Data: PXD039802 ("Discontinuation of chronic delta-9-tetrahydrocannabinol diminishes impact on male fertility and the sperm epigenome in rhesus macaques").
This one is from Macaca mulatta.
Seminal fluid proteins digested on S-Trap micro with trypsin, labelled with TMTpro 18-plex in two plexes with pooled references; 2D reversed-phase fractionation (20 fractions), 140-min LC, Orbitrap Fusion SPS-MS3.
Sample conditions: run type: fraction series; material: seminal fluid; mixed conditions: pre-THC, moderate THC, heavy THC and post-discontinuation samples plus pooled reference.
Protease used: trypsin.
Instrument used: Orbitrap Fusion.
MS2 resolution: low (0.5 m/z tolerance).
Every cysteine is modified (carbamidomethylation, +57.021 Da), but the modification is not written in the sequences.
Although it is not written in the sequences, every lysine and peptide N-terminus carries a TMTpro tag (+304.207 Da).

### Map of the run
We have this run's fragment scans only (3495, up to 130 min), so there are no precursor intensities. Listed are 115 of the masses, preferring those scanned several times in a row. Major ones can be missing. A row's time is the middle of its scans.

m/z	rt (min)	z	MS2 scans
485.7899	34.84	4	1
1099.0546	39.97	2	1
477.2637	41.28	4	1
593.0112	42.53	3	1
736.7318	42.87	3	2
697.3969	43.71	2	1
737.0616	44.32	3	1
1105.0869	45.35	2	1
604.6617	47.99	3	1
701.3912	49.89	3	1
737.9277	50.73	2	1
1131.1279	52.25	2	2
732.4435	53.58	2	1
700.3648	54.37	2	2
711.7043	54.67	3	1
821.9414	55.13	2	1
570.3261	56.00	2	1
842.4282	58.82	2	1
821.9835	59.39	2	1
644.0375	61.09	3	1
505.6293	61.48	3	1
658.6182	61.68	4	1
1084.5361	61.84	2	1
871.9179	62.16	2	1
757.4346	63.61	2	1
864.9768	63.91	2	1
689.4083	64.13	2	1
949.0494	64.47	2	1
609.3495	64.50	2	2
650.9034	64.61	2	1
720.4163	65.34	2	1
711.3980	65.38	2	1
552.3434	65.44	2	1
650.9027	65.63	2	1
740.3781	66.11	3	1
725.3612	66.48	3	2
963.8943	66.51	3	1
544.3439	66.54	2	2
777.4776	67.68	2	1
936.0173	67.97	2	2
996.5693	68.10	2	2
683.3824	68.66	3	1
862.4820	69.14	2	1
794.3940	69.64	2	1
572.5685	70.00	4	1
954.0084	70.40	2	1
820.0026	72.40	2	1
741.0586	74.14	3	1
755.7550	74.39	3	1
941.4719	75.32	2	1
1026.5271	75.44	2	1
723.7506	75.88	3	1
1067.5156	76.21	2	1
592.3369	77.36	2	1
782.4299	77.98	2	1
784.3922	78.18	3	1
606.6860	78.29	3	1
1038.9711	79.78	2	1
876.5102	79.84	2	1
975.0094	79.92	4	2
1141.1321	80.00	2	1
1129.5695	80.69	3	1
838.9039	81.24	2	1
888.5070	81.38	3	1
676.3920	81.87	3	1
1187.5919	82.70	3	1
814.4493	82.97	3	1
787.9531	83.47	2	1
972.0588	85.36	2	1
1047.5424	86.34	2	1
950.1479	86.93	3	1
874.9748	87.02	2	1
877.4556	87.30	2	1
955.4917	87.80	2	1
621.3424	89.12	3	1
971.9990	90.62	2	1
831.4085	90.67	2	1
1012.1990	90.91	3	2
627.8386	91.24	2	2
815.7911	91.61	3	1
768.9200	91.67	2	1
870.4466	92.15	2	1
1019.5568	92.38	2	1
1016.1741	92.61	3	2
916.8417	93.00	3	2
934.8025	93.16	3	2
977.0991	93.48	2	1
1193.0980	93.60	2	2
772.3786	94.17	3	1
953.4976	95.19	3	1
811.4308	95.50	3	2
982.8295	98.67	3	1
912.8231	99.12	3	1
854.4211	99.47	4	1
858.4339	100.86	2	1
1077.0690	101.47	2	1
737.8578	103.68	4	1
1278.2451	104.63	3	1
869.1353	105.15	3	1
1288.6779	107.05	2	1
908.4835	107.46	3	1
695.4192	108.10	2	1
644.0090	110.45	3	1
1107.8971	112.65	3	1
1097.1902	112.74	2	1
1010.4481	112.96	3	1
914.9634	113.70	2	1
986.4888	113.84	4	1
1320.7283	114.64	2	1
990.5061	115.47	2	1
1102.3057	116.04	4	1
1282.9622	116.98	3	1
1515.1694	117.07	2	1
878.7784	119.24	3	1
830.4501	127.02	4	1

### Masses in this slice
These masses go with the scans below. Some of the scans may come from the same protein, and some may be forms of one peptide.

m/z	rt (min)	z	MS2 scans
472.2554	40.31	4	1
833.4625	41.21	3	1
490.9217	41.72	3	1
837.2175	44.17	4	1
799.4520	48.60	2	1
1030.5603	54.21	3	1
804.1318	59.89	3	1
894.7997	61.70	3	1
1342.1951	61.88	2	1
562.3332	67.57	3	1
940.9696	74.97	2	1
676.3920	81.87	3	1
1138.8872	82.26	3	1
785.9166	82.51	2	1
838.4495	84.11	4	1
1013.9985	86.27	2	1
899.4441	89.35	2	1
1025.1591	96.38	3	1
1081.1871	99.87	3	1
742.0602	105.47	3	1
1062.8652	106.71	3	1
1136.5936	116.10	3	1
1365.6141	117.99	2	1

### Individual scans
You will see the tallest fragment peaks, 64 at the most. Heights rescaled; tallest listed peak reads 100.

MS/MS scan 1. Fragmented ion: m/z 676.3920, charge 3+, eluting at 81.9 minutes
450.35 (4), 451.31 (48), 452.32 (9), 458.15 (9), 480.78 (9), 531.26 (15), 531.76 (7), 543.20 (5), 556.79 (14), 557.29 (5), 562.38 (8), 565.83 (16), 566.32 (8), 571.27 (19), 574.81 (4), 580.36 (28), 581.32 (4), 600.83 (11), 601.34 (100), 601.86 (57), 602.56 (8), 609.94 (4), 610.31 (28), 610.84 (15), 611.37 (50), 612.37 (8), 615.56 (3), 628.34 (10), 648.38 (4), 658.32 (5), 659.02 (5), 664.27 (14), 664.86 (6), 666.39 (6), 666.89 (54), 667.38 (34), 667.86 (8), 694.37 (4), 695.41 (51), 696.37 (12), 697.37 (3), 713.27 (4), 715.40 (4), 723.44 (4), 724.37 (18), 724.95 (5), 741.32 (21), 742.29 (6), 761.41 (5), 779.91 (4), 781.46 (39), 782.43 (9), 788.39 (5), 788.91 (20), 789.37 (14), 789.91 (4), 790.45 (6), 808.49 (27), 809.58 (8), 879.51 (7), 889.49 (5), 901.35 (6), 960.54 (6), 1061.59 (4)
Hits:
1. TIEIQATSALDEK [99%]
From: Leucine zipper transcription factor-like protein 1 (LZTFL1, H9ESK6)
Ion assignments: 601.34 -> b_9-H2O^2+, 666.89 -> b_10^2+, 695.41 -> y_3, 451.31 -> y_1, 610.31 -> b_9^2+, 580.36 -> y_2, 808.49 -> y_4, 788.91 -> b_12^2+, 724.37 -> b_11^2+, 565.83 -> b_8-H2O^2+, 531.26 -> b_7^2+, 696.37 -> y_3 iso1, 480.78 -> b_6^2+, 452.32 -> y_1 iso1, 562.38 -> y_2-H2O, 809.58 -> y_4 iso1, 879.51 -> y_5, 960.54 -> b_6, 761.41 -> b_4, 889.49 -> b_5, 581.32 -> y_2 iso1, 1061.59 -> b_7, 648.38 -> b_3

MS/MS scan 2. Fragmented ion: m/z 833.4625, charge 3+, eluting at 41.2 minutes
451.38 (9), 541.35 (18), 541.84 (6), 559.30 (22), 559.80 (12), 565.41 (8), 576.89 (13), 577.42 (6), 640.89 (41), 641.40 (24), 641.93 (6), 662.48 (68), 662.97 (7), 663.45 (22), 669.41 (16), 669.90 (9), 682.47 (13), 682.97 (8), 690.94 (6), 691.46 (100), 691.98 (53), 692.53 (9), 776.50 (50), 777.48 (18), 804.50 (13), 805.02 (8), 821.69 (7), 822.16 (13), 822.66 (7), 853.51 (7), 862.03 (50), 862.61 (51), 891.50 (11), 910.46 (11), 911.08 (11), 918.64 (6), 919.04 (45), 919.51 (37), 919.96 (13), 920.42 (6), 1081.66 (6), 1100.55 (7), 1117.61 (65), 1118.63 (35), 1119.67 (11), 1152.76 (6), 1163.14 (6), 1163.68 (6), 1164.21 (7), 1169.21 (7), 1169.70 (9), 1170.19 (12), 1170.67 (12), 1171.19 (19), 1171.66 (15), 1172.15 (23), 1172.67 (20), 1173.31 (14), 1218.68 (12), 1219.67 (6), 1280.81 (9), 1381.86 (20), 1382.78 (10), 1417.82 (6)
Hits:
1. KSGAEAQTPEDNPNK [99%]
From: Trans-golgi network protein 2 (TGOLN2, A0A1D5QHS8)
Ion assignments: 691.46 -> b_8^2+, 662.48 -> y_3, 1117.61 -> y_7, 776.50 -> y_4, 862.03 -> b_11^2+, 919.04 -> b_12^2+, 640.89 -> b_7^2+, 1118.63 -> y_7 iso1, 559.30 -> y_7^2+, 1381.86 -> b_8, 777.48 -> y_4 iso1, 541.35 -> b_5^2+, 682.47 -> b_8-H2O^2+, 576.89 -> b_6^2+, 804.50 -> b_10^2+, 1218.68 -> y_8, 891.50 -> y_5, 1382.78 -> b_8 iso1, 451.38 -> y_1, 1280.81 -> b_7, 565.41 -> y_2, 1100.55 -> y_7-NH3, 1219.67 -> y_8 iso1, 1417.82 -> y_10, 1081.66 -> b_5, 1152.76 -> b_6

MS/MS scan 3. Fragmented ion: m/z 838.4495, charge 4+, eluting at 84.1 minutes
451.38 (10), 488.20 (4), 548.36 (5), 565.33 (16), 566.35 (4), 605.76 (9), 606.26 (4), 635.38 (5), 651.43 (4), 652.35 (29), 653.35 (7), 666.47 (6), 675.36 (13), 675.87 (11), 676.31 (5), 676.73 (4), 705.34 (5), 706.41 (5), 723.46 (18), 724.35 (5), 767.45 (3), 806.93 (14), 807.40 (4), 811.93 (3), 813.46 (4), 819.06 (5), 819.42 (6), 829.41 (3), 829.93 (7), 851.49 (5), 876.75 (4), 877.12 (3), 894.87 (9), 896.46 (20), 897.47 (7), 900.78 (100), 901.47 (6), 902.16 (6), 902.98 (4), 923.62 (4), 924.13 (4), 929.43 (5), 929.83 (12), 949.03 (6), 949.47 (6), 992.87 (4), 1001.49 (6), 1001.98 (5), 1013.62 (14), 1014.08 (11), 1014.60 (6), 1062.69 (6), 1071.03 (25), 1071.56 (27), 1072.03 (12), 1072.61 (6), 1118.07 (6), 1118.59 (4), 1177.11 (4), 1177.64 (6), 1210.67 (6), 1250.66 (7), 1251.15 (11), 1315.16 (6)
Hits:
1. TFITEPENIDKEDPDFQASNK [99%]
From: Plastocyanin-like domain-containing protein (A0A5F8AU36)
Ion assignments: 900.78 -> b_18^3+, 652.35 -> y_3, 1071.56 -> b_13^2+, 896.46 -> b_5, 723.46 -> y_4, 565.33 -> y_2, 1013.62 -> b_12^2+, 675.36 -> b_9^2+, 451.38 -> y_1, 605.76 -> y_8^2+, 1250.66 -> b_16^2+, 897.47 -> b_5 iso1, 653.35 -> y_3 iso1, 949.03 -> b_11^2+, 1210.67 -> y_8, 666.47 -> b_3, 1001.49 -> y_12^2+, 635.38 -> y_3-NH3, 724.35 -> y_4 iso1, 706.41 -> y_4-NH3, 851.49 -> y_5, 1177.11 -> b_15^2+, 566.35 -> y_2 iso1, 767.45 -> b_4

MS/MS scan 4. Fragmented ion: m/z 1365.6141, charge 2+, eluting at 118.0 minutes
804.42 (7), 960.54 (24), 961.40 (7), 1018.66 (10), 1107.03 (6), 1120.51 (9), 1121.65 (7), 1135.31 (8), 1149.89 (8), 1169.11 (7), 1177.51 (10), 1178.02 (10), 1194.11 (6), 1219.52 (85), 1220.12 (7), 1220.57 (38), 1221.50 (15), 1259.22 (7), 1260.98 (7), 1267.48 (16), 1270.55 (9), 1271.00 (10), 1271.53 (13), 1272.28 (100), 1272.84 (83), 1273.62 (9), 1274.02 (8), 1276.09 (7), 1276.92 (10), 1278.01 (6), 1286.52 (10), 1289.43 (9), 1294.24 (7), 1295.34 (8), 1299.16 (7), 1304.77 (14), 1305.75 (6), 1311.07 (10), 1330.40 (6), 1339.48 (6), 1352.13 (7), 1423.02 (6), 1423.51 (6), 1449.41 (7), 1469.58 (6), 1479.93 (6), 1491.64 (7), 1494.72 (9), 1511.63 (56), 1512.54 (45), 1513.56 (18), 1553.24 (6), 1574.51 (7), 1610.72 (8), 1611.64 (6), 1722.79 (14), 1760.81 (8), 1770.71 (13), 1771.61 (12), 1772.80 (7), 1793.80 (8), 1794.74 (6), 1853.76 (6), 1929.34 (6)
Hits:
1. EQGGQGVCVPNYEATCWLWGD [90%]
From: VWFD domain-containing protein (F7GIC0)
Ion assignments: 1219.52 -> b_9, 1511.63 -> y_12, 1512.54 -> y_12 iso1, 960.54 -> b_7, 1722.79 -> b_13, 1770.71 -> y_14, 1771.61 -> y_14 iso1, 1120.51 -> b_8, 1610.72 -> y_13, 1793.80 -> b_14, 1121.65 -> b_8 iso1, 804.42 -> b_5, 961.40 -> b_7 iso1, 1611.64 -> y_13 iso1, 1794.74 -> b_14 iso1

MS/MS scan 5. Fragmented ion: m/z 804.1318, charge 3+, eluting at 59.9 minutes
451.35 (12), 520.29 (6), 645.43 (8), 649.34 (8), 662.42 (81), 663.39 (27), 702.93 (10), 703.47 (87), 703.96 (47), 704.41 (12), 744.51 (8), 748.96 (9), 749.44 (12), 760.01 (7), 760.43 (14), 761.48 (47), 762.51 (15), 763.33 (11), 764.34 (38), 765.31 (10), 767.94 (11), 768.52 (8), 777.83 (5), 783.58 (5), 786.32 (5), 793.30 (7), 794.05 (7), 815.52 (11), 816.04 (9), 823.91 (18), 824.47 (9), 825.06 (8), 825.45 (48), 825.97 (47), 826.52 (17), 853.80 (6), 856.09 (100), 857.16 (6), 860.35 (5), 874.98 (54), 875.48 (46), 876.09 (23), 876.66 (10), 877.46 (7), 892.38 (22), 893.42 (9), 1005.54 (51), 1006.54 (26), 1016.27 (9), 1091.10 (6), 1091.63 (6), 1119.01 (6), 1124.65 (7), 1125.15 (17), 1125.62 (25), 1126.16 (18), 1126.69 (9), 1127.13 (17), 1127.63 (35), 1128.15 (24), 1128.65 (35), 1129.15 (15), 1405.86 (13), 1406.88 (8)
Hits:
1. SGAEDQIPKDVPNK [99%]
From: Trans-golgi network protein 2 (TGOLN2, A0A1D5QHS8)
Ion assignments: 703.47 -> y_7^2+, 662.42 -> y_3, 874.98 -> b_11^2+, 1005.54 -> b_7, 825.45 -> b_10^2+, 761.48 -> y_4, 764.34 -> b_5, 663.39 -> y_3 iso1, 1006.54 -> b_7 iso1, 892.38 -> b_6, 823.91 -> y_9^2+, 762.51 -> y_4 iso1, 760.43 -> y_8^2+, 1405.86 -> y_7, 451.35 -> y_1, 767.94 -> b_9^2+, 765.31 -> b_5 iso1, 893.42 -> b_6 iso1, 649.34 -> b_4, 744.51 -> y_4-NH3, 645.43 -> y_3-NH3, 1406.88 -> y_7 iso1, 520.29 -> b_3

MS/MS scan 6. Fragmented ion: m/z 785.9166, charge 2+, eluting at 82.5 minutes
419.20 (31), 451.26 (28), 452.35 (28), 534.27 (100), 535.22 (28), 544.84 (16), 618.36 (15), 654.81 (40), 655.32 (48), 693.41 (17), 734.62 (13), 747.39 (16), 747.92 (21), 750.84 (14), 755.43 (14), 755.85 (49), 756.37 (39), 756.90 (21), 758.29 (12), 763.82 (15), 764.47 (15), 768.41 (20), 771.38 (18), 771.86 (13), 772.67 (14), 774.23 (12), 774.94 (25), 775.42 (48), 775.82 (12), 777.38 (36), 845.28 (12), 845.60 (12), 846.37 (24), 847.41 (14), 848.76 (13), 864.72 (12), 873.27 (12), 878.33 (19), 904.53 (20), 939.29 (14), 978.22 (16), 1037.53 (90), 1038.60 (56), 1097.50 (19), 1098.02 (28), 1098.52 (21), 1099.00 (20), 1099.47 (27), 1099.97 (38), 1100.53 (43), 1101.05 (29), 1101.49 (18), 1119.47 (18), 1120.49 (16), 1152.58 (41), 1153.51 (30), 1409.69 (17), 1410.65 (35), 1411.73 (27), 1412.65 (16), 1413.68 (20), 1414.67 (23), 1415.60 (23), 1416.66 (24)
Hits:
1. FLQTQDDRPF [98%]
From: N-sulfoglucosamine sulfohydrolase (SGSH, F7HHZ9)
Ion assignments: 534.27 -> y_4, 1037.53 -> b_6, 1038.60 -> b_6 iso1, 1152.58 -> b_7, 654.81 -> b_8^2+, 777.38 -> y_6, 419.20 -> y_3, 1153.51 -> b_7 iso1, 535.22 -> y_4 iso1, 452.35 -> b_1, 904.53 -> b_5-H2O, 878.33 -> y_7, 1119.47 -> y_9, 693.41 -> b_3, 1120.49 -> y_9 iso1

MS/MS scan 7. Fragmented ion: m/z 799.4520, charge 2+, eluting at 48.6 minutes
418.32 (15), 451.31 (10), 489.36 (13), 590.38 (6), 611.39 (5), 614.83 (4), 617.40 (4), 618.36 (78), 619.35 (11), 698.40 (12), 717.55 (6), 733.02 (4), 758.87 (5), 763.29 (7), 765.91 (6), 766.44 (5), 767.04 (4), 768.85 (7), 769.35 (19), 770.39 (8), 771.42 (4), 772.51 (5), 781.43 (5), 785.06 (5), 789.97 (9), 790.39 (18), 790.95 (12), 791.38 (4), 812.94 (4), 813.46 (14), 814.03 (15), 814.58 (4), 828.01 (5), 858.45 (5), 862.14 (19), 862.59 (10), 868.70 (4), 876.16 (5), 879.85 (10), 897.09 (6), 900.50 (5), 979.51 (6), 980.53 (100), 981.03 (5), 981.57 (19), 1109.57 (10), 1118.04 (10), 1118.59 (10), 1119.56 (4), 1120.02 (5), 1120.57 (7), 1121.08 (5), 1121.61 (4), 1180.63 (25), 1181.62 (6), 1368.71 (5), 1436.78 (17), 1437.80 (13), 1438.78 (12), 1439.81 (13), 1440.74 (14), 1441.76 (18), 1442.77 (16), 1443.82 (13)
Hits:
1. LAEPGQSCK [99%]
From: alpha-1,6-mannosyl-glycoprotein 6-beta-N-acetylglucosaminyltransferase (MGAT5, G7NB12)
Ion assignments: 980.53 -> y_6, 618.36 -> b_3, 1180.63 -> y_8, 790.39 -> precursor-H2O^2+, 418.32 -> b_1, 489.36 -> b_2, 698.40 -> y_3, 619.35 -> b_3 iso1, 451.31 -> y_1, 1109.57 -> y_7, 1181.62 -> y_8 iso1, 590.38 -> a_3, 611.39 -> y_2, 900.50 -> b_6, 772.51 -> b_5

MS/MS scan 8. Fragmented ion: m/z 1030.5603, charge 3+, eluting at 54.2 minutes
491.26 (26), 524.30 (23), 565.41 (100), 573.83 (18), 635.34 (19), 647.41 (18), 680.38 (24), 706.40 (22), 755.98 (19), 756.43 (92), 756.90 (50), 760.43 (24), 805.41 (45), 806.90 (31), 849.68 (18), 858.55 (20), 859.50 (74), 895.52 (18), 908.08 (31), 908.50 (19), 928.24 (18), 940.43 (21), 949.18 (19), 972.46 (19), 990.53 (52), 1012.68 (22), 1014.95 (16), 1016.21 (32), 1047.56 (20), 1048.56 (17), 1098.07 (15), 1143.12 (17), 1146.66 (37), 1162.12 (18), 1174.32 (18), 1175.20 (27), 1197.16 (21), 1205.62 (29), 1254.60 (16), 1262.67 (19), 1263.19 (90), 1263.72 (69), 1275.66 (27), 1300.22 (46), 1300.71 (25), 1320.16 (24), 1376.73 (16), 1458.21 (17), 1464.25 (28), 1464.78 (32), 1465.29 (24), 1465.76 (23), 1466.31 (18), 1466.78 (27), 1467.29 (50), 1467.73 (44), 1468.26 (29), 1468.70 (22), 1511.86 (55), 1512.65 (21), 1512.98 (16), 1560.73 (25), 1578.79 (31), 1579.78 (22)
Hits:
1. ADGSAVNAGVETTTPSKQSN[Deamidated]NK [95%]
From: a variant or close relative of Ig-like domain-containing protein (F7GMK4)
Ion assignments: 565.41 -> y_2, 1263.19 -> b_20^2+, 1511.86 -> y_8, 990.53 -> b_8, 1300.22 -> y_20^2+, 805.41 -> b_6, 1146.66 -> b_10, 1578.79 -> b_14, 806.90 -> y_9^2+, 908.08 -> y_11^2+, 1205.62 -> b_19^2+, 1275.66 -> b_11, 491.26 -> b_2, 1320.16 -> b_21^2+, 680.38 -> y_3, 706.40 -> b_5, 1579.78 -> b_14 iso1, 1047.56 -> b_9, 635.34 -> b_4, 972.46 -> b_8-H2O or y_12^2+, 1162.12 -> b_18^2+, 895.52 -> y_5, 1048.56 -> b_9 iso1, 1143.12 -> y_16^2+, 1376.73 -> b_12, 1098.07 -> b_17^2+

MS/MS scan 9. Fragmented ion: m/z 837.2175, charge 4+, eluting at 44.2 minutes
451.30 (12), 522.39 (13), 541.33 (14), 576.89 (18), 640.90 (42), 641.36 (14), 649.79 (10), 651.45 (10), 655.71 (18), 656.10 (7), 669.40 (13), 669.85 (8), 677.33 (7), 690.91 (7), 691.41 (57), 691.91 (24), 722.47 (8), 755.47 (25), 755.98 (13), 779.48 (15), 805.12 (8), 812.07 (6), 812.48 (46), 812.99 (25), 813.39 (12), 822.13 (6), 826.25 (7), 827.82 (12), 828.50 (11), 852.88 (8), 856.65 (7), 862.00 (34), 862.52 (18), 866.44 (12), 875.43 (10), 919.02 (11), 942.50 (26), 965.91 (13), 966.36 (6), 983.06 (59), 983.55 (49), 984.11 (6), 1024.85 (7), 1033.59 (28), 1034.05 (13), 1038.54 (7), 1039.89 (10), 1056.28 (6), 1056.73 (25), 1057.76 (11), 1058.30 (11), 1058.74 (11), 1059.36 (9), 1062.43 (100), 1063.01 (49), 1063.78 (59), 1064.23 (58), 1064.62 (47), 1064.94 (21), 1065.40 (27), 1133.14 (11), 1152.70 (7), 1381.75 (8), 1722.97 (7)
Against scan 2, the neutral mass is about 847.48 Da heavier. The peaks in common include that scan's b_6, b_6^2+, b_7^2+, b_8, b_8^2+, b_11^2+, b_12^2+ and y_1. Moved by the same mass, divided by the ion's charge: that scan's y_7^2+ to 983.06 (y_13^2+ here).
Hits:
1. KSGAEAQTPEDNPNKSGAEAK [99%]
From: Trans-golgi network protein 2 (TGOLN2, A0A1D5QHS8)
Ion assignments: 1063.78 -> b_5-H2O, 983.06 -> y_13^2+, 691.41 -> b_8^2+, 812.48 -> y_10^2+, 640.90 -> b_7^2+, 862.00 -> b_11^2+, 1033.59 -> y_14^2+, 942.50 -> b_19^3+, 755.47 -> y_9^2+, 655.71 -> y_13^3+, 576.89 -> b_6^2+, 779.48 -> y_5, 541.33 -> b_5^2+, 522.39 -> y_2, 965.91 -> b_20^3+, 866.44 -> y_6, 451.30 -> y_1, 827.82 -> b_15^3+, 919.02 -> b_12^2+, 1133.14 -> y_16^2+, 649.79 -> y_7^2+ or y_13-H2O^3+, 651.45 -> y_3, 852.88 -> b_11-H2O^2+, 1381.75 -> b_8, 722.47 -> y_4, 1152.70 -> b_6, 1722.97 -> b_11, 856.65 -> b_16^3+

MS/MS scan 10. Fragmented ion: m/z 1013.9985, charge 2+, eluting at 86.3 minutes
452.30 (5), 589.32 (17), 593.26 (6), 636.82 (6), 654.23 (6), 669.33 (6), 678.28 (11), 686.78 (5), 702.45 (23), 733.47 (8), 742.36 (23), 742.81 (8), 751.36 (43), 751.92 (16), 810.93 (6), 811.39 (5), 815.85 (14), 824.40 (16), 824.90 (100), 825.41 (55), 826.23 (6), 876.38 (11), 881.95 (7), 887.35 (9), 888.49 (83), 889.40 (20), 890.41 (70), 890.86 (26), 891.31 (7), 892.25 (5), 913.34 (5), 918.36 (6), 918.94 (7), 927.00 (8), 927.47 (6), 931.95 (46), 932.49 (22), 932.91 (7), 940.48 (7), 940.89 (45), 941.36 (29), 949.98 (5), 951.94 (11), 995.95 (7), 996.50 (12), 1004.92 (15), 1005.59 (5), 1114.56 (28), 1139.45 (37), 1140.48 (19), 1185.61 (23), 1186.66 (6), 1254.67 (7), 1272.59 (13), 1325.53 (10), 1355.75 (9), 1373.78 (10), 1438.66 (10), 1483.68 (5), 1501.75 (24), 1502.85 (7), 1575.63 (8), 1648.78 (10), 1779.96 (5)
Hits:
1. FHLGEPEASTQFMTQ [99%]
From: Phosphatidylethanolamine binding protein 4 (PEBP4, F6S0N0)
Ion assignments: 824.90 -> b_12^2+, 888.49 -> b_5, 890.41 -> b_13^2+, 931.95 -> b_14-H2O^2+, 940.89 -> b_14^2+, 751.36 -> b_11^2+, 1139.45 -> y_10, 1114.56 -> b_7, 1501.75 -> b_11, 742.36 -> b_4-NH3 or b_11-H2O^2+, 1185.61 -> b_8, 702.45 -> b_3, 889.40 -> b_5 iso1, 1140.48 -> y_10 iso1, 589.32 -> b_2, 824.40 -> y_7-H2O, 1004.92 -> precursor-H2O^2+, 1272.59 -> b_9, 1325.53 -> y_12, 1648.78 -> b_12, 1438.66 -> y_13, 1373.78 -> b_10, 1355.75 -> b_10-H2O, 1575.63 -> y_14, 1502.85 -> b_11 iso1, 1254.67 -> b_9-H2O, 1186.66 -> b_8 iso1, 636.82 -> b_9^2+, 654.23 -> y_5, 593.26 -> b_8^2+, 913.34 -> y_8, 452.30 -> b_1, 1483.68 -> b_11-H2O, 1779.96 -> b_13

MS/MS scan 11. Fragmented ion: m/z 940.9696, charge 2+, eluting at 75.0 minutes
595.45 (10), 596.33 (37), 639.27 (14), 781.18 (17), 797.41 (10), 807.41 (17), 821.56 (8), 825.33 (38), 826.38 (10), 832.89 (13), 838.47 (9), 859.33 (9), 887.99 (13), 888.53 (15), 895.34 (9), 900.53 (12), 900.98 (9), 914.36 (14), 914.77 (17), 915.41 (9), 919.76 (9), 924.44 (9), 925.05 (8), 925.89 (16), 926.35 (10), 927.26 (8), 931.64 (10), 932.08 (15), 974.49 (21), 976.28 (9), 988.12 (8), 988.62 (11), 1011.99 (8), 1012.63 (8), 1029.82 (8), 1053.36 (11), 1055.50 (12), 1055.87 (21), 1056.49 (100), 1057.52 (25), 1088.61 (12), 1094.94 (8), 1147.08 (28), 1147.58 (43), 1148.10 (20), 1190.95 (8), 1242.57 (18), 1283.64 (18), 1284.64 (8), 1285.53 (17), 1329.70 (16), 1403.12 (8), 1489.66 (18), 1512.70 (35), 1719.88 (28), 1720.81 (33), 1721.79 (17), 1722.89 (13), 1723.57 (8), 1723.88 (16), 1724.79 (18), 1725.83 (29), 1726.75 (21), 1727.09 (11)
Hits:
1. SCSWPAYEGGLPPR [99%]
From: Alpha-galactosidase (EGK_03105, G7N431)
Ion assignments: 1056.49 -> y_10, 825.33 -> b_4, 596.33 -> y_6, 1512.70 -> b_11, 1057.52 -> y_10 iso1, 1489.66 -> y_13, 1242.57 -> y_11, 807.41 -> b_4-H2O, 1285.53 -> b_8, 1329.70 -> y_12, 888.53 -> y_8, 932.08 -> precursor-H2O^2+, 639.27 -> b_3, 826.38 -> b_4 iso1, 797.41 -> a_4

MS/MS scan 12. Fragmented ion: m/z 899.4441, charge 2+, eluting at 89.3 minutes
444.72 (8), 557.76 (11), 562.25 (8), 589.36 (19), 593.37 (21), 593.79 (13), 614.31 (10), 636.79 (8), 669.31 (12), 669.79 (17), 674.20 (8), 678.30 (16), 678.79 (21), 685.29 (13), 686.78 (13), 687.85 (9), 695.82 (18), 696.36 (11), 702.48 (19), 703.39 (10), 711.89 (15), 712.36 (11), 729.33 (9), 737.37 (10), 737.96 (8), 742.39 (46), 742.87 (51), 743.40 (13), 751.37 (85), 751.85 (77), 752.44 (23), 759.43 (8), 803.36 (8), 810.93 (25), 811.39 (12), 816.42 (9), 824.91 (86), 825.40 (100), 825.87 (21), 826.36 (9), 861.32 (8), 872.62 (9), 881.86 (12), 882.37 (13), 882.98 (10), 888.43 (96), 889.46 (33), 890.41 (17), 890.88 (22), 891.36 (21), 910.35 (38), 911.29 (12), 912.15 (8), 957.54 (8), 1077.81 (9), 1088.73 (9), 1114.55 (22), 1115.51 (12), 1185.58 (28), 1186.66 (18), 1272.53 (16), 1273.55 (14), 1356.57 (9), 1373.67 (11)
Against scan 10, this peptide measures about 229.11 Da lighter. Shared peaks include that scan's b_3, b_5, b_7, b_8, b_9, b_9^2+, b_10 and b_11^2+. Shifted by that mass: scan 10's y_10 to 910.35 (y_8 here).
Hits:
1. FHLGEPEASTQFM [99%]
From: Phosphatidylethanolamine binding protein 4 (PEBP4, F6S0N0)
Ion assignments: 825.40 -> b_12^2+, 888.43 -> b_5, 751.37 -> b_11^2+, 910.35 -> y_8, 889.46 -> b_5 iso1, 1185.58 -> b_8, 1114.55 -> b_7, 702.48 -> b_3, 589.36 -> b_2, 1186.66 -> b_8 iso1, 1272.53 -> b_9, 1273.55 -> b_9 iso1, 1115.51 -> b_7 iso1, 911.29 -> y_8 iso1, 1373.67 -> b_10, 703.39 -> b_3 iso1, 759.43 -> b_4, 636.79 -> b_9^2+, 957.54 -> a_6

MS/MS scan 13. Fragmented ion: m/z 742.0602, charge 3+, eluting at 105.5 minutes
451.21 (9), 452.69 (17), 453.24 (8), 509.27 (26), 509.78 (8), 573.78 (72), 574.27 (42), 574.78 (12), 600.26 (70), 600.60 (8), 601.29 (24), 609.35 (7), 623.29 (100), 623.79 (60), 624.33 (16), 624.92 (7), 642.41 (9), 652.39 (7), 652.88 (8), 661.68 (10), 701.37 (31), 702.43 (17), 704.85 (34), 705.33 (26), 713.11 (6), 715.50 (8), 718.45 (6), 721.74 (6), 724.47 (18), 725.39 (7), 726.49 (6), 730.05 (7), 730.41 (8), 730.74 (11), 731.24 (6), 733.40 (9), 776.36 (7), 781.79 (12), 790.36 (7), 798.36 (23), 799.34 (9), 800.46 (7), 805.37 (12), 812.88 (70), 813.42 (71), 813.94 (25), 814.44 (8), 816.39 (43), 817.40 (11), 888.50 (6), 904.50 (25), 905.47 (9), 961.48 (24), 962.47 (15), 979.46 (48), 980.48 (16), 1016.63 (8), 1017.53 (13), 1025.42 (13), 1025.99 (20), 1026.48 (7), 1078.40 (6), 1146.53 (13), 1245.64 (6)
Hits:
1. AAGDWVLEVYDTPSQLR [99%]
From: Proprotein convertase subtilisin/kexin type 5 (PCSK5, F6V4M0)
Ion assignments: 623.29 -> b_9^2+, 573.78 -> b_8^2+, 600.26 -> y_5, 812.88 -> b_12^2+, 979.46 -> y_8, 816.39 -> y_7, 704.85 -> b_10^2+, 701.37 -> y_6, 904.50 -> b_6, 961.48 -> y_8-H2O, 798.36 -> y_7-H2O, 1025.99 -> b_16^2+, 702.43 -> y_6 iso1, 980.48 -> y_8 iso1, 962.47 -> y_8-H2O iso1, 1146.53 -> b_8, 1017.53 -> b_7, 805.37 -> b_5, 817.40 -> y_7 iso1, 905.47 -> b_6 iso1, 1016.63 -> b_16-H2O^2+, 1245.64 -> b_9, 1078.40 -> y_9

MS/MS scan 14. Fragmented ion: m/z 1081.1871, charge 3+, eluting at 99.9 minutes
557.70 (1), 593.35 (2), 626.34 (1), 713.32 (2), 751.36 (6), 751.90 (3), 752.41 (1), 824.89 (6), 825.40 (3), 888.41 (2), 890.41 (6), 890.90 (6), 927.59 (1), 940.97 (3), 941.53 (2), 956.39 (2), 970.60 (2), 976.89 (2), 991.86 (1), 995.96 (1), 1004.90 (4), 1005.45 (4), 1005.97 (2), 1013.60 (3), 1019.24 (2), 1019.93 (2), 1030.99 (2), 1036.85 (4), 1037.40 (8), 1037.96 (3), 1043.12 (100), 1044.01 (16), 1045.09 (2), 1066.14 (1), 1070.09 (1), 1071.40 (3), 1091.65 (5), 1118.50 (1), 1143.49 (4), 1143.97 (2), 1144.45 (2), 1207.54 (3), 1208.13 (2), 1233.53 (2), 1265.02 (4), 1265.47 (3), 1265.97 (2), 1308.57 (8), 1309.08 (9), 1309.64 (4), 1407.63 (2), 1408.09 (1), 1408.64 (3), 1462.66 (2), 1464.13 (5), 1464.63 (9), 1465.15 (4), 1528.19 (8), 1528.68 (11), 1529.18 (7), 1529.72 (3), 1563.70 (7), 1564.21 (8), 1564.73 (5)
Compared with scan 10, this peptide measures about 1214.56 Da heavier. Recurring here: that scan's b_5, b_11^2+, b_12^2+, b_13^2+ and b_14^2+.
Hits:
1. FHLGEPEASTQFMTQNYQDSPTLQAP [99%]
From: Phosphatidylethanolamine binding protein 4 (PEBP4, F6S0N0)
Ion assignments: 1043.12 -> b_25^3+, 1528.68 -> b_24^2+, 1464.63 -> b_23^2+, 1309.08 -> b_20^2+, 1564.21 -> b_25^2+, 751.36 -> b_11^2+, 824.89 -> b_12^2+, 890.41 -> b_13^2+, 1265.02 -> b_19^2+, 1004.90 -> b_15^2+, 1143.49 -> b_17^2+, 940.97 -> b_14^2+, 1207.54 -> b_18^2+, 1407.63 -> b_22^2+, 888.41 -> b_5, 713.32 -> y_7, 1462.66 -> y_13

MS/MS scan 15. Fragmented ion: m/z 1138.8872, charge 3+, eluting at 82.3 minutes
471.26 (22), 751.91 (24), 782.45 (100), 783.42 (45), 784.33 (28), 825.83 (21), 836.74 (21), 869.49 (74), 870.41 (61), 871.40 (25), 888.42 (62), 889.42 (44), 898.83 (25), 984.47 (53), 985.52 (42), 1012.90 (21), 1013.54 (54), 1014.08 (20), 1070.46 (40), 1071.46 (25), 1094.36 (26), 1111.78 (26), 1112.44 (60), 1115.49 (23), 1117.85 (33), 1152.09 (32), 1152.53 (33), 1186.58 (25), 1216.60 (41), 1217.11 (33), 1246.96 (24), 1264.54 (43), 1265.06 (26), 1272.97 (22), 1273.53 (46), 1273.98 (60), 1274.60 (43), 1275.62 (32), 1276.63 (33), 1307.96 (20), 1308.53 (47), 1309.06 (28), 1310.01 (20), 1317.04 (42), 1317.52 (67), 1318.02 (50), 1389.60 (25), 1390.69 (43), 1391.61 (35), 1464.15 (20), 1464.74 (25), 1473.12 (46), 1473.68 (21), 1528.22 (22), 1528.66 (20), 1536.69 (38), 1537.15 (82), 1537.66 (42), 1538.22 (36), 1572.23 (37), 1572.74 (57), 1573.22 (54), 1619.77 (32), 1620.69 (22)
Hits:
1. FHLGEPEASTQ[Deamidated]FM[Oxidation]TQNYQDSPTLQAPR [55%]
2. FHLGEPEASTQFM[Oxidation]TQN[Deamidated]YQDSPTLQAPR [15%]
3. FHLGEPEASTQFM[Oxidation]TQ[Deamidated]NYQDSPTLQAPR [15%]
From: Phosphatidylethanolamine binding protein 4 (PEBP4, F6S0N0)
Ion assignments for the first candidate: 782.45 -> y_7, 1537.15 -> b_24^2+, 869.49 -> y_8, 1317.52 -> b_20^2+, 888.42 -> b_5, 1112.44 -> y_10, 1273.98 -> b_19^2+, 1013.54 -> b_15^2+, 984.47 -> y_9, 783.42 -> y_7 iso1, 889.42 -> b_5 iso1, 1264.54 -> y_22^2+ or b_19-H2O^2+, 1070.46 -> b_16^2+, 1572.23 -> b_25^2+, 1152.53 -> b_17^2+, 1275.62 -> y_11, 1389.60 -> y_12, 898.83 -> b_13^2+, 751.91 -> b_11^2+, 1115.49 -> y_19^2+, 471.26 -> y_4, 825.83 -> b_12^2+, 1464.15 -> b_23-NH3^2+ or b_23-H2O^2+

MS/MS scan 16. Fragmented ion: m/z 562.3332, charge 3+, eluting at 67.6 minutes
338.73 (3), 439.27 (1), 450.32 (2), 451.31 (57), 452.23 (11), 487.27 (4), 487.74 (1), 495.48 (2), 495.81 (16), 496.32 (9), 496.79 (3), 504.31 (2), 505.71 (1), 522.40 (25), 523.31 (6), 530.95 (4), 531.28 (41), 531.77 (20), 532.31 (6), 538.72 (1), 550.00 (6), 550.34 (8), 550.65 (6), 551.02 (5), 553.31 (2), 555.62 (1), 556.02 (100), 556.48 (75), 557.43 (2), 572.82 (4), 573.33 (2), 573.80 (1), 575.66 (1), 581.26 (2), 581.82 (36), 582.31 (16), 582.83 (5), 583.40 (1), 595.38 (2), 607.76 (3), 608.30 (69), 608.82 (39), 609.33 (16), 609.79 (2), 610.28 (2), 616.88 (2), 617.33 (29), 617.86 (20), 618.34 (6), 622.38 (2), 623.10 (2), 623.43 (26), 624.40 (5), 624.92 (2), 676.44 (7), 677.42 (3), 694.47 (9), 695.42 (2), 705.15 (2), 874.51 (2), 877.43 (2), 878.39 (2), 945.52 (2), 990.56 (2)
Hits:
1. SLEENLATAK selected as M+1 [99%]
From: Leucine zipper transcription factor-like protein 1 (LZTFL1, H9ESK6)
Ion assignments: 556.02 -> precursor-H2O^3+, 608.30 -> b_9-H2O^2+, 451.31 -> y_1, 531.28 -> b_7^2+, 581.82 -> b_8^2+, 617.33 -> b_9^2+, 623.43 -> y_3, 522.40 -> y_2, 495.81 -> b_6^2+, 452.23 -> y_1 iso1, 694.47 -> y_4, 676.44 -> y_4-H2O, 523.31 -> y_2 iso1, 624.40 -> y_3 iso1, 877.43 -> b_5, 695.42 -> y_4 iso1, 990.56 -> b_6

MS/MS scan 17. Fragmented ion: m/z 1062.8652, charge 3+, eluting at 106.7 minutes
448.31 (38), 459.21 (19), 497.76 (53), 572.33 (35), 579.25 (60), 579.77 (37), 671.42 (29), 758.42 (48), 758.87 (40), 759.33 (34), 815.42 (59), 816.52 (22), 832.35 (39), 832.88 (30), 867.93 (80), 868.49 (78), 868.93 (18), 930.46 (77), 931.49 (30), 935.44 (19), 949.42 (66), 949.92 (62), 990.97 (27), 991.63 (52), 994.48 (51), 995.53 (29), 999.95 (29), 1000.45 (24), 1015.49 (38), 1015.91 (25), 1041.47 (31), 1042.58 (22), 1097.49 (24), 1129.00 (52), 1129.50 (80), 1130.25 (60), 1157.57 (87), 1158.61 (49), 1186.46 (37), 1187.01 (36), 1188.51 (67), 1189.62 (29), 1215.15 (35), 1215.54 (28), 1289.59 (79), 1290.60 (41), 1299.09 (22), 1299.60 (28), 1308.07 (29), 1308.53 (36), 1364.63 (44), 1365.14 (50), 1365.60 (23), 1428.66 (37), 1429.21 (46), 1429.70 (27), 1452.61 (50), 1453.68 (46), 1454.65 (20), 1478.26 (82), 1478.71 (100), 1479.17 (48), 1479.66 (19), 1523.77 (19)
Hits:
1. HVGPEAVYPFDFAYTEEN[Deamidated]GSVLQVGR [98%]
From: N-sulfoglucosamine sulfohydrolase (SGSH, F7HHZ9)
Ion assignments: 1478.71 -> b_24^2+, 1157.57 -> b_8, 867.93 -> b_13^2+, 1129.50 -> b_17^2+, 1289.59 -> y_12, 930.46 -> y_9, 1188.51 -> y_11, 949.42 -> b_14^2+, 579.25 -> b_8^2+, 815.42 -> y_8, 497.76 -> b_7^2+, 994.48 -> b_7, 1452.61 -> y_13, 1365.14 -> b_22^2+, 1158.61 -> b_8 iso1, 758.42 -> y_7, 1453.68 -> y_13 iso1, 1290.60 -> y_12 iso1, 758.87 -> b_11^2+, 832.35 -> b_12^2+, 448.31 -> b_6^2+, 1015.49 -> y_18^2+, 1428.66 -> b_23^2+, 1186.46 -> b_18^2+, 1308.53 -> b_21^2+, 572.33 -> y_5, 1215.15 -> b_19^2+, 931.49 -> y_9 iso1, 995.53 -> b_7 iso1, 671.42 -> y_6, 999.95 -> b_15^2+, 1189.62 -> y_11 iso1, 990.97 -> b_15-H2O^2+, 1097.49 -> y_19^2+, 1299.09 -> b_21-H2O^2+, 816.52 -> y_8 iso1, 459.21 -> y_4, 1523.77 -> y_14

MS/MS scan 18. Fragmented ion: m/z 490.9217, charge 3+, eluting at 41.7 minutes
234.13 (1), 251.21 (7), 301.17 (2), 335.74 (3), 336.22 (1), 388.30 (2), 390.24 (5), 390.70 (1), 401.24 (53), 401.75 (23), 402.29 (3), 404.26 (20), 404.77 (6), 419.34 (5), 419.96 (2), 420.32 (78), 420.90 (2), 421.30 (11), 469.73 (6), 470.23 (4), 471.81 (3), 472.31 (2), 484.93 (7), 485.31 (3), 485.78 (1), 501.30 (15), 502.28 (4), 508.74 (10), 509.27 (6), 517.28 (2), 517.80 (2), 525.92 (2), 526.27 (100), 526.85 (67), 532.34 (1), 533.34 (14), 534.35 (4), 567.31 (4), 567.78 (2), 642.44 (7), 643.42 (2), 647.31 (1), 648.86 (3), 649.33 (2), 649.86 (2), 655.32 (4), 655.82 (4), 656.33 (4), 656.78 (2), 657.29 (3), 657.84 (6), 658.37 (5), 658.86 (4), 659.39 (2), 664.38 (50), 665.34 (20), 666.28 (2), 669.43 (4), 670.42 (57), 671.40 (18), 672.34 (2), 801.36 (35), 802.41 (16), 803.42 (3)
Hits:
1. DLHHYYYR [99%]
From: N-sulfoglucosamine sulfohydrolase (SGSH, F7HHZ9)
Ion assignments: 526.27 -> y_7^2+, 420.32 -> b_1, 670.42 -> b_3, 401.24 -> y_5^2+, 664.38 -> y_4, 801.36 -> y_5, 404.26 -> b_4^2+, 665.34 -> y_4 iso1, 671.40 -> b_3 iso1, 802.41 -> y_5 iso1, 501.30 -> y_3, 533.34 -> b_2, 642.44 -> a_3, 251.21 -> y_3^2+, 469.73 -> y_6^2+, 502.28 -> y_3 iso1, 567.31 -> b_6^2+, 534.35 -> b_2 iso1, 648.86 -> b_7^2+, 335.74 -> b_3^2+

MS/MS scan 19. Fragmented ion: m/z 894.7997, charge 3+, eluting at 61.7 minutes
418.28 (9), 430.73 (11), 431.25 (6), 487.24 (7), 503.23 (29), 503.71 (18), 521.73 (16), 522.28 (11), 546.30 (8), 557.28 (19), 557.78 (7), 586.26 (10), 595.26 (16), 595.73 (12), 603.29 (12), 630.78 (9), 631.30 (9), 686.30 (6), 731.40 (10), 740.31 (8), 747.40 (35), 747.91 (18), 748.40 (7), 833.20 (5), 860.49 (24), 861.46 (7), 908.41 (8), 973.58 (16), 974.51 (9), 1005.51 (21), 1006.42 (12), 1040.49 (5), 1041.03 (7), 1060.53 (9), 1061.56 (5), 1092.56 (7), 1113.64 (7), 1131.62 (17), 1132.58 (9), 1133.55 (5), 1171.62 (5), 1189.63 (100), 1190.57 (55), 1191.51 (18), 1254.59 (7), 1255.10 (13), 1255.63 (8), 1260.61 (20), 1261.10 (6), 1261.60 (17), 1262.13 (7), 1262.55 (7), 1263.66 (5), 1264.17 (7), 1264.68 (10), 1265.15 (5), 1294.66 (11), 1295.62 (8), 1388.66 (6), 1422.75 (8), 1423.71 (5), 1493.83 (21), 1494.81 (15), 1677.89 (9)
Hits:
1. IQGQELSAYQAPSPPAHSGFHR [99%]
From: Phosphatidylethanolamine binding protein 4 (PEBP4, F6S0N0)
Ion assignments: 1189.63 -> y_11, 1190.57 -> y_11 iso1, 747.40 -> b_11^2+, 503.23 -> y_9^2+, 860.49 -> b_5, 1005.51 -> y_9, 1493.83 -> b_11, 1260.61 -> y_12, 1131.62 -> b_8, 973.58 -> b_6, 595.26 -> y_11^2+, 1494.81 -> b_11 iso1, 1255.10 -> b_21^2+, 1006.42 -> y_9 iso1, 603.29 -> y_5, 430.73 -> b_5^2+, 1294.66 -> b_9, 731.40 -> b_4, 1132.58 -> b_8 iso1, 974.51 -> b_6 iso1, 418.28 -> b_1, 1677.89 -> b_13, 630.78 -> y_12^2+, 908.41 -> y_8, 1295.62 -> b_9 iso1, 546.30 -> b_2, 740.31 -> y_6, 1422.75 -> b_10, 861.46 -> b_5 iso1, 1113.64 -> b_8-H2O, 487.24 -> b_6^2+, 1092.56 -> y_10, 1388.66 -> y_13, 1423.71 -> b_10 iso1, 1171.62 -> y_11-H2O

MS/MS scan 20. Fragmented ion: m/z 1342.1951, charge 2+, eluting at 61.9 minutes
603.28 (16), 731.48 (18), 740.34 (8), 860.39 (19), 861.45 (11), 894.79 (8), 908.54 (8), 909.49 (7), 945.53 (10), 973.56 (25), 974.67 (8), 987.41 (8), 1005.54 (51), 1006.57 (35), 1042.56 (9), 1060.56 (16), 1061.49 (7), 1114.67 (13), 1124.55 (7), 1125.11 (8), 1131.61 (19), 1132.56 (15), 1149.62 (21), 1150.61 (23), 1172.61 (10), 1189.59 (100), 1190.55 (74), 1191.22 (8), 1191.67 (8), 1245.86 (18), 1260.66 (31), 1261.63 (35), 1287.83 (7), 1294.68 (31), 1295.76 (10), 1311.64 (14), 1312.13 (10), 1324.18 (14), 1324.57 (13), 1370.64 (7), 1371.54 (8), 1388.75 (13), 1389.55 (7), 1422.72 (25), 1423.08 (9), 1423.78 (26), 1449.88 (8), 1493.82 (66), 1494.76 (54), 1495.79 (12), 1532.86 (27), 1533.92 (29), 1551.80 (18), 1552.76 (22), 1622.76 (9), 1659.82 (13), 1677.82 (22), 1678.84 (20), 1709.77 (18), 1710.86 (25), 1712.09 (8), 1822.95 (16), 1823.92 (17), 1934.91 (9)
Hits:
1. IQGQELSAYQAPSPPAHSGFHR selected as M+1 [99%]
From: Phosphatidylethanolamine binding protein 4 (PEBP4, F6S0N0)
Ion assignments: 1189.59 -> y_11, 1190.55 -> y_11 iso1, 1493.82 -> b_11, 1494.76 -> b_11 iso1, 1005.54 -> y_9, 1006.57 -> y_9 iso1, 1260.66 -> y_12, 1294.68 -> b_9, 1422.72 -> b_10, 973.56 -> b_6, 1677.82 -> b_13, 1678.84 -> b_13 iso1, 1131.61 -> b_8, 860.39 -> b_5, 731.48 -> b_4, 1551.80 -> y_14, 1709.77 -> y_16, 1823.92 -> y_17 iso1, 603.28 -> y_5, 1822.95 -> y_17, 1060.56 -> b_7, 1132.56 -> b_8 iso1, 1114.67 -> b_8-NH3, 1388.75 -> y_13, 1659.82 -> b_13-H2O, 861.45 -> b_5 iso1, 1295.76 -> b_9 iso1, 1172.61 -> y_11-NH3, 945.53 -> a_6, 1042.56 -> b_7-H2O, 1622.76 -> y_15, 1934.91 -> y_18-NH3, 740.34 -> y_6, 974.67 -> b_6 iso1, 987.41 -> y_9-H2O, 908.54 -> y_8, 1371.54 -> y_13-NH3, 1061.49 -> b_7 iso1, 1370.64 -> y_13-H2O

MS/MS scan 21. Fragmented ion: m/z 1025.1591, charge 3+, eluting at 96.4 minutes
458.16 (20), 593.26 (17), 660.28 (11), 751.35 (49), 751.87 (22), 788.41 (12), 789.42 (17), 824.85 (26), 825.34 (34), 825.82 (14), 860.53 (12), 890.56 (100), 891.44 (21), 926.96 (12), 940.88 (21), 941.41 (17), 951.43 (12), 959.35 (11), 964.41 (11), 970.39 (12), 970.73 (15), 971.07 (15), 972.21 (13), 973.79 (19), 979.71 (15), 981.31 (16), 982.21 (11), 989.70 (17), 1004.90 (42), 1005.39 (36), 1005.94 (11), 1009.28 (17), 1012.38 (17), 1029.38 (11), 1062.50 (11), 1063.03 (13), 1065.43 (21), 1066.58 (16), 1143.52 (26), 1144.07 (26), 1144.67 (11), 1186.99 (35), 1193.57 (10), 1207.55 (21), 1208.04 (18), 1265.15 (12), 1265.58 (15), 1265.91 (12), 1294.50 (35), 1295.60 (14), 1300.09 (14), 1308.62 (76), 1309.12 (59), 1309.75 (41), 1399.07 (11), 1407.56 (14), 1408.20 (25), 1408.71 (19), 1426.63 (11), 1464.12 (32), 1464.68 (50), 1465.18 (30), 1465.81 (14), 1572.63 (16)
Against scan 14, the neutral mass is about 168.08 Da lighter. The peaks in common include scan 14's b_13^2+, b_14^2+, b_15^2+, b_17^2+, b_18^2+, b_19^2+, b_20^2+ and b_23^2+. Moved by the same mass: scan 14's y_13 to 1294.50 (y_11 here).
Hits:
1. FHLGEPEASTQFMTQNYQDSPTLQ [99%]
From: Phosphatidylethanolamine binding protein 4 (PEBP4, F6S0N0)
Ion assignments: 890.56 -> b_13^2+, 1308.62 -> b_20^2+, 1464.68 -> b_23^2+, 751.35 -> b_11^2+, 1004.90 -> b_15^2+, 1294.50 -> y_11, 825.34 -> b_12^2+, 1143.52 -> b_17^2+, 1065.43 -> y_9, 940.88 -> b_14^2+, 1207.55 -> b_18^2+, 458.16 -> y_4, 593.26 -> b_8^2+, 1066.58 -> y_9 iso1, 1572.63 -> y_13, 1295.60 -> y_11 iso1, 1407.56 -> b_22^2+ or y_12-H2O, 788.41 -> y_7, 1265.15 -> b_19^2+, 951.43 -> y_8, 660.28 -> y_6, 1193.57 -> y_10

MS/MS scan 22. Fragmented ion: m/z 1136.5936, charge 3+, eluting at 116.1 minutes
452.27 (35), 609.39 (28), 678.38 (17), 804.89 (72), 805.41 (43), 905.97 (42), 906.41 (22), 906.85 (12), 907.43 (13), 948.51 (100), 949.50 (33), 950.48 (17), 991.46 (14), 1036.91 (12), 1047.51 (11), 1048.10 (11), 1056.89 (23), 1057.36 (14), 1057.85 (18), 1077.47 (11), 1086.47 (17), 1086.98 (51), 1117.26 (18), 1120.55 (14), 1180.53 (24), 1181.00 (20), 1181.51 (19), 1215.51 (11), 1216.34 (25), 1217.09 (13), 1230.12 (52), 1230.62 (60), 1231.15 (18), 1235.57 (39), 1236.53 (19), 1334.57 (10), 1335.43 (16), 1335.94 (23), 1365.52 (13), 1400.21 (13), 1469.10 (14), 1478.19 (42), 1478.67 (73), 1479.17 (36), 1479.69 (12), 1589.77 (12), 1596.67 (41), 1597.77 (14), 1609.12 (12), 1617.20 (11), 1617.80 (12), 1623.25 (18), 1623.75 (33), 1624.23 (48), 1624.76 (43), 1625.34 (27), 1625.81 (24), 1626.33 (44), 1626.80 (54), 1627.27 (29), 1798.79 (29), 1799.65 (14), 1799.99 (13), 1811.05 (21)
Hits: unidentified

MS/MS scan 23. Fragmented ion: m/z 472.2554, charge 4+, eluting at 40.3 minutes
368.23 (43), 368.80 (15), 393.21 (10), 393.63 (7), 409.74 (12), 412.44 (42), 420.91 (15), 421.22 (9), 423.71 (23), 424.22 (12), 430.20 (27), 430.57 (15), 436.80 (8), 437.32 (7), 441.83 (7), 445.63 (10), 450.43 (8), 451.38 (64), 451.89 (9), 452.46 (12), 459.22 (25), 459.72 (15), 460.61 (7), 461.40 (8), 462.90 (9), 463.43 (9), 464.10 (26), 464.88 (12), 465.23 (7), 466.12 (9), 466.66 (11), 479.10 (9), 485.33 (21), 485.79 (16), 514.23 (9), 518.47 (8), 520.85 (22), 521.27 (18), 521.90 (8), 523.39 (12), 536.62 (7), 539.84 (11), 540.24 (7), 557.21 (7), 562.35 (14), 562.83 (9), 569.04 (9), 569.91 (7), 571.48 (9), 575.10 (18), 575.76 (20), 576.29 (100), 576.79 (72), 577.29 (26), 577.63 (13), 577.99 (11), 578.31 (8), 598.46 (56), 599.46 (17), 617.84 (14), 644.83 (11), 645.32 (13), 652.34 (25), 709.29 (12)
Hits:
1. SMEGHAPHHFK [99%]
From: 2-phosphoxylose phosphatase 1 (PXYLP1, F7CAT8)
Ion assignments: 576.29 -> b_8^2+, 451.38 -> y_1, 598.46 -> y_2, 368.23 -> y_3^2+, 412.44 -> y_8^3+, 652.34 -> b_3, 423.71 -> b_5^2+, 520.85 -> y_6^2+, 485.33 -> y_5^2+, 599.46 -> y_2 iso1, 617.84 -> y_8^2+, 523.39 -> b_2, 644.83 -> b_9^2+, 436.80 -> y_4^2+

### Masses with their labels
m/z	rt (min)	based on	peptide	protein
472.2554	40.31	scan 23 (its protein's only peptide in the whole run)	SMEGHAPHHFK	PXYLP1 (rests on one peptide)
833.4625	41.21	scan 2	KSGAEAQTPEDNPNK	TGOLN2
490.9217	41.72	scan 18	DLHHYYYR	SGSH
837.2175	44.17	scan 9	KSGAEAQTPEDNPNKSGAEAK	TGOLN2
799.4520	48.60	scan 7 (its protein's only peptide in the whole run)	LAEPGQSCK	MGAT5 (rests on one peptide)
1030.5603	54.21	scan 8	ADGSAVNAGVETTTPSKQSN[Deamidated]NK	a variant or close relative of Ig-like domain-containing protein (F7GMK4)
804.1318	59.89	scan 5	SGAEDQIPKDVPNK	TGOLN2
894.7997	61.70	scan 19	IQGQELSAYQAPSPPAHSGFHR	PEBP4
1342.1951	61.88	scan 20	IQGQELSAYQAPSPPAHSGFHR selected as M+1	PEBP4
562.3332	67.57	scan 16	SLEENLATAK selected as M+1	LZTFL1
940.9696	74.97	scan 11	SCSWPAYEGGLPPR	Alpha-galactosidase (G7N431)
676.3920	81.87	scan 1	TIEIQATSALDEK	LZTFL1
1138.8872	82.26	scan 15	FHLGEPEASTQ[Deamidated]FM[Oxidation]TQNYQDSPTLQAPR (site uncertain)	PEBP4
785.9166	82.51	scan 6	FLQTQDDRPF	SGSH
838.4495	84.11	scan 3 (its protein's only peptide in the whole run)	TFITEPENIDKEDPDFQASNK	Plastocyanin-like domain-containing protein (A0A5F8AU36) (rests on one peptide)
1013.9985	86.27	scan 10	FHLGEPEASTQFMTQ	PEBP4
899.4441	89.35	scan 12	FHLGEPEASTQFM	PEBP4
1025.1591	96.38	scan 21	FHLGEPEASTQFMTQNYQDSPTLQ	PEBP4
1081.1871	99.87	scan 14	FHLGEPEASTQFMTQNYQDSPTLQAP	PEBP4
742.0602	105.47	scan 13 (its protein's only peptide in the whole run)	AAGDWVLEVYDTPSQLR	PCSK5 (rests on one peptide)
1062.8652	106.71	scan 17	HVGPEAVYPFDFAYTEEN[Deamidated]GSVLQVGR	SGSH
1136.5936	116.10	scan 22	unknown	-
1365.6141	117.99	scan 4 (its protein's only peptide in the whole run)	EQGGQGVCVPNYEATCWLWGD	VWFD domain-containing protein (F7GIC0) (rests on one peptide)

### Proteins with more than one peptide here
- Scans 1 and 16: 2 peptides of Leucine zipper transcription factor-like protein 1 (LZTFL1, H9ESK6). These scans cover residues 170-182 and 235-244 of its 299 residues.
- Scans 2, 5 and 9: 3 peptides of Trans-golgi network protein 2 (TGOLN2, A0A1D5QHS8). These scans cover residues 83-103 and 176-189 of its 451 residues.
- Scans 6, 17 and 18: 3 peptides of N-sulfoglucosamine sulfohydrolase (SGSH, F7HHZ9). These scans cover residues 125-150, 162-171 and 426-433 of its 502 residues.
- Scans 10, 12, 14, 15, 19, 20 and 21: 6 peptides of Phosphatidylethanolamine binding protein 4 (PEBP4, F6S0N0). These scans cover residues 128-149 and 184-210 of its 223 residues.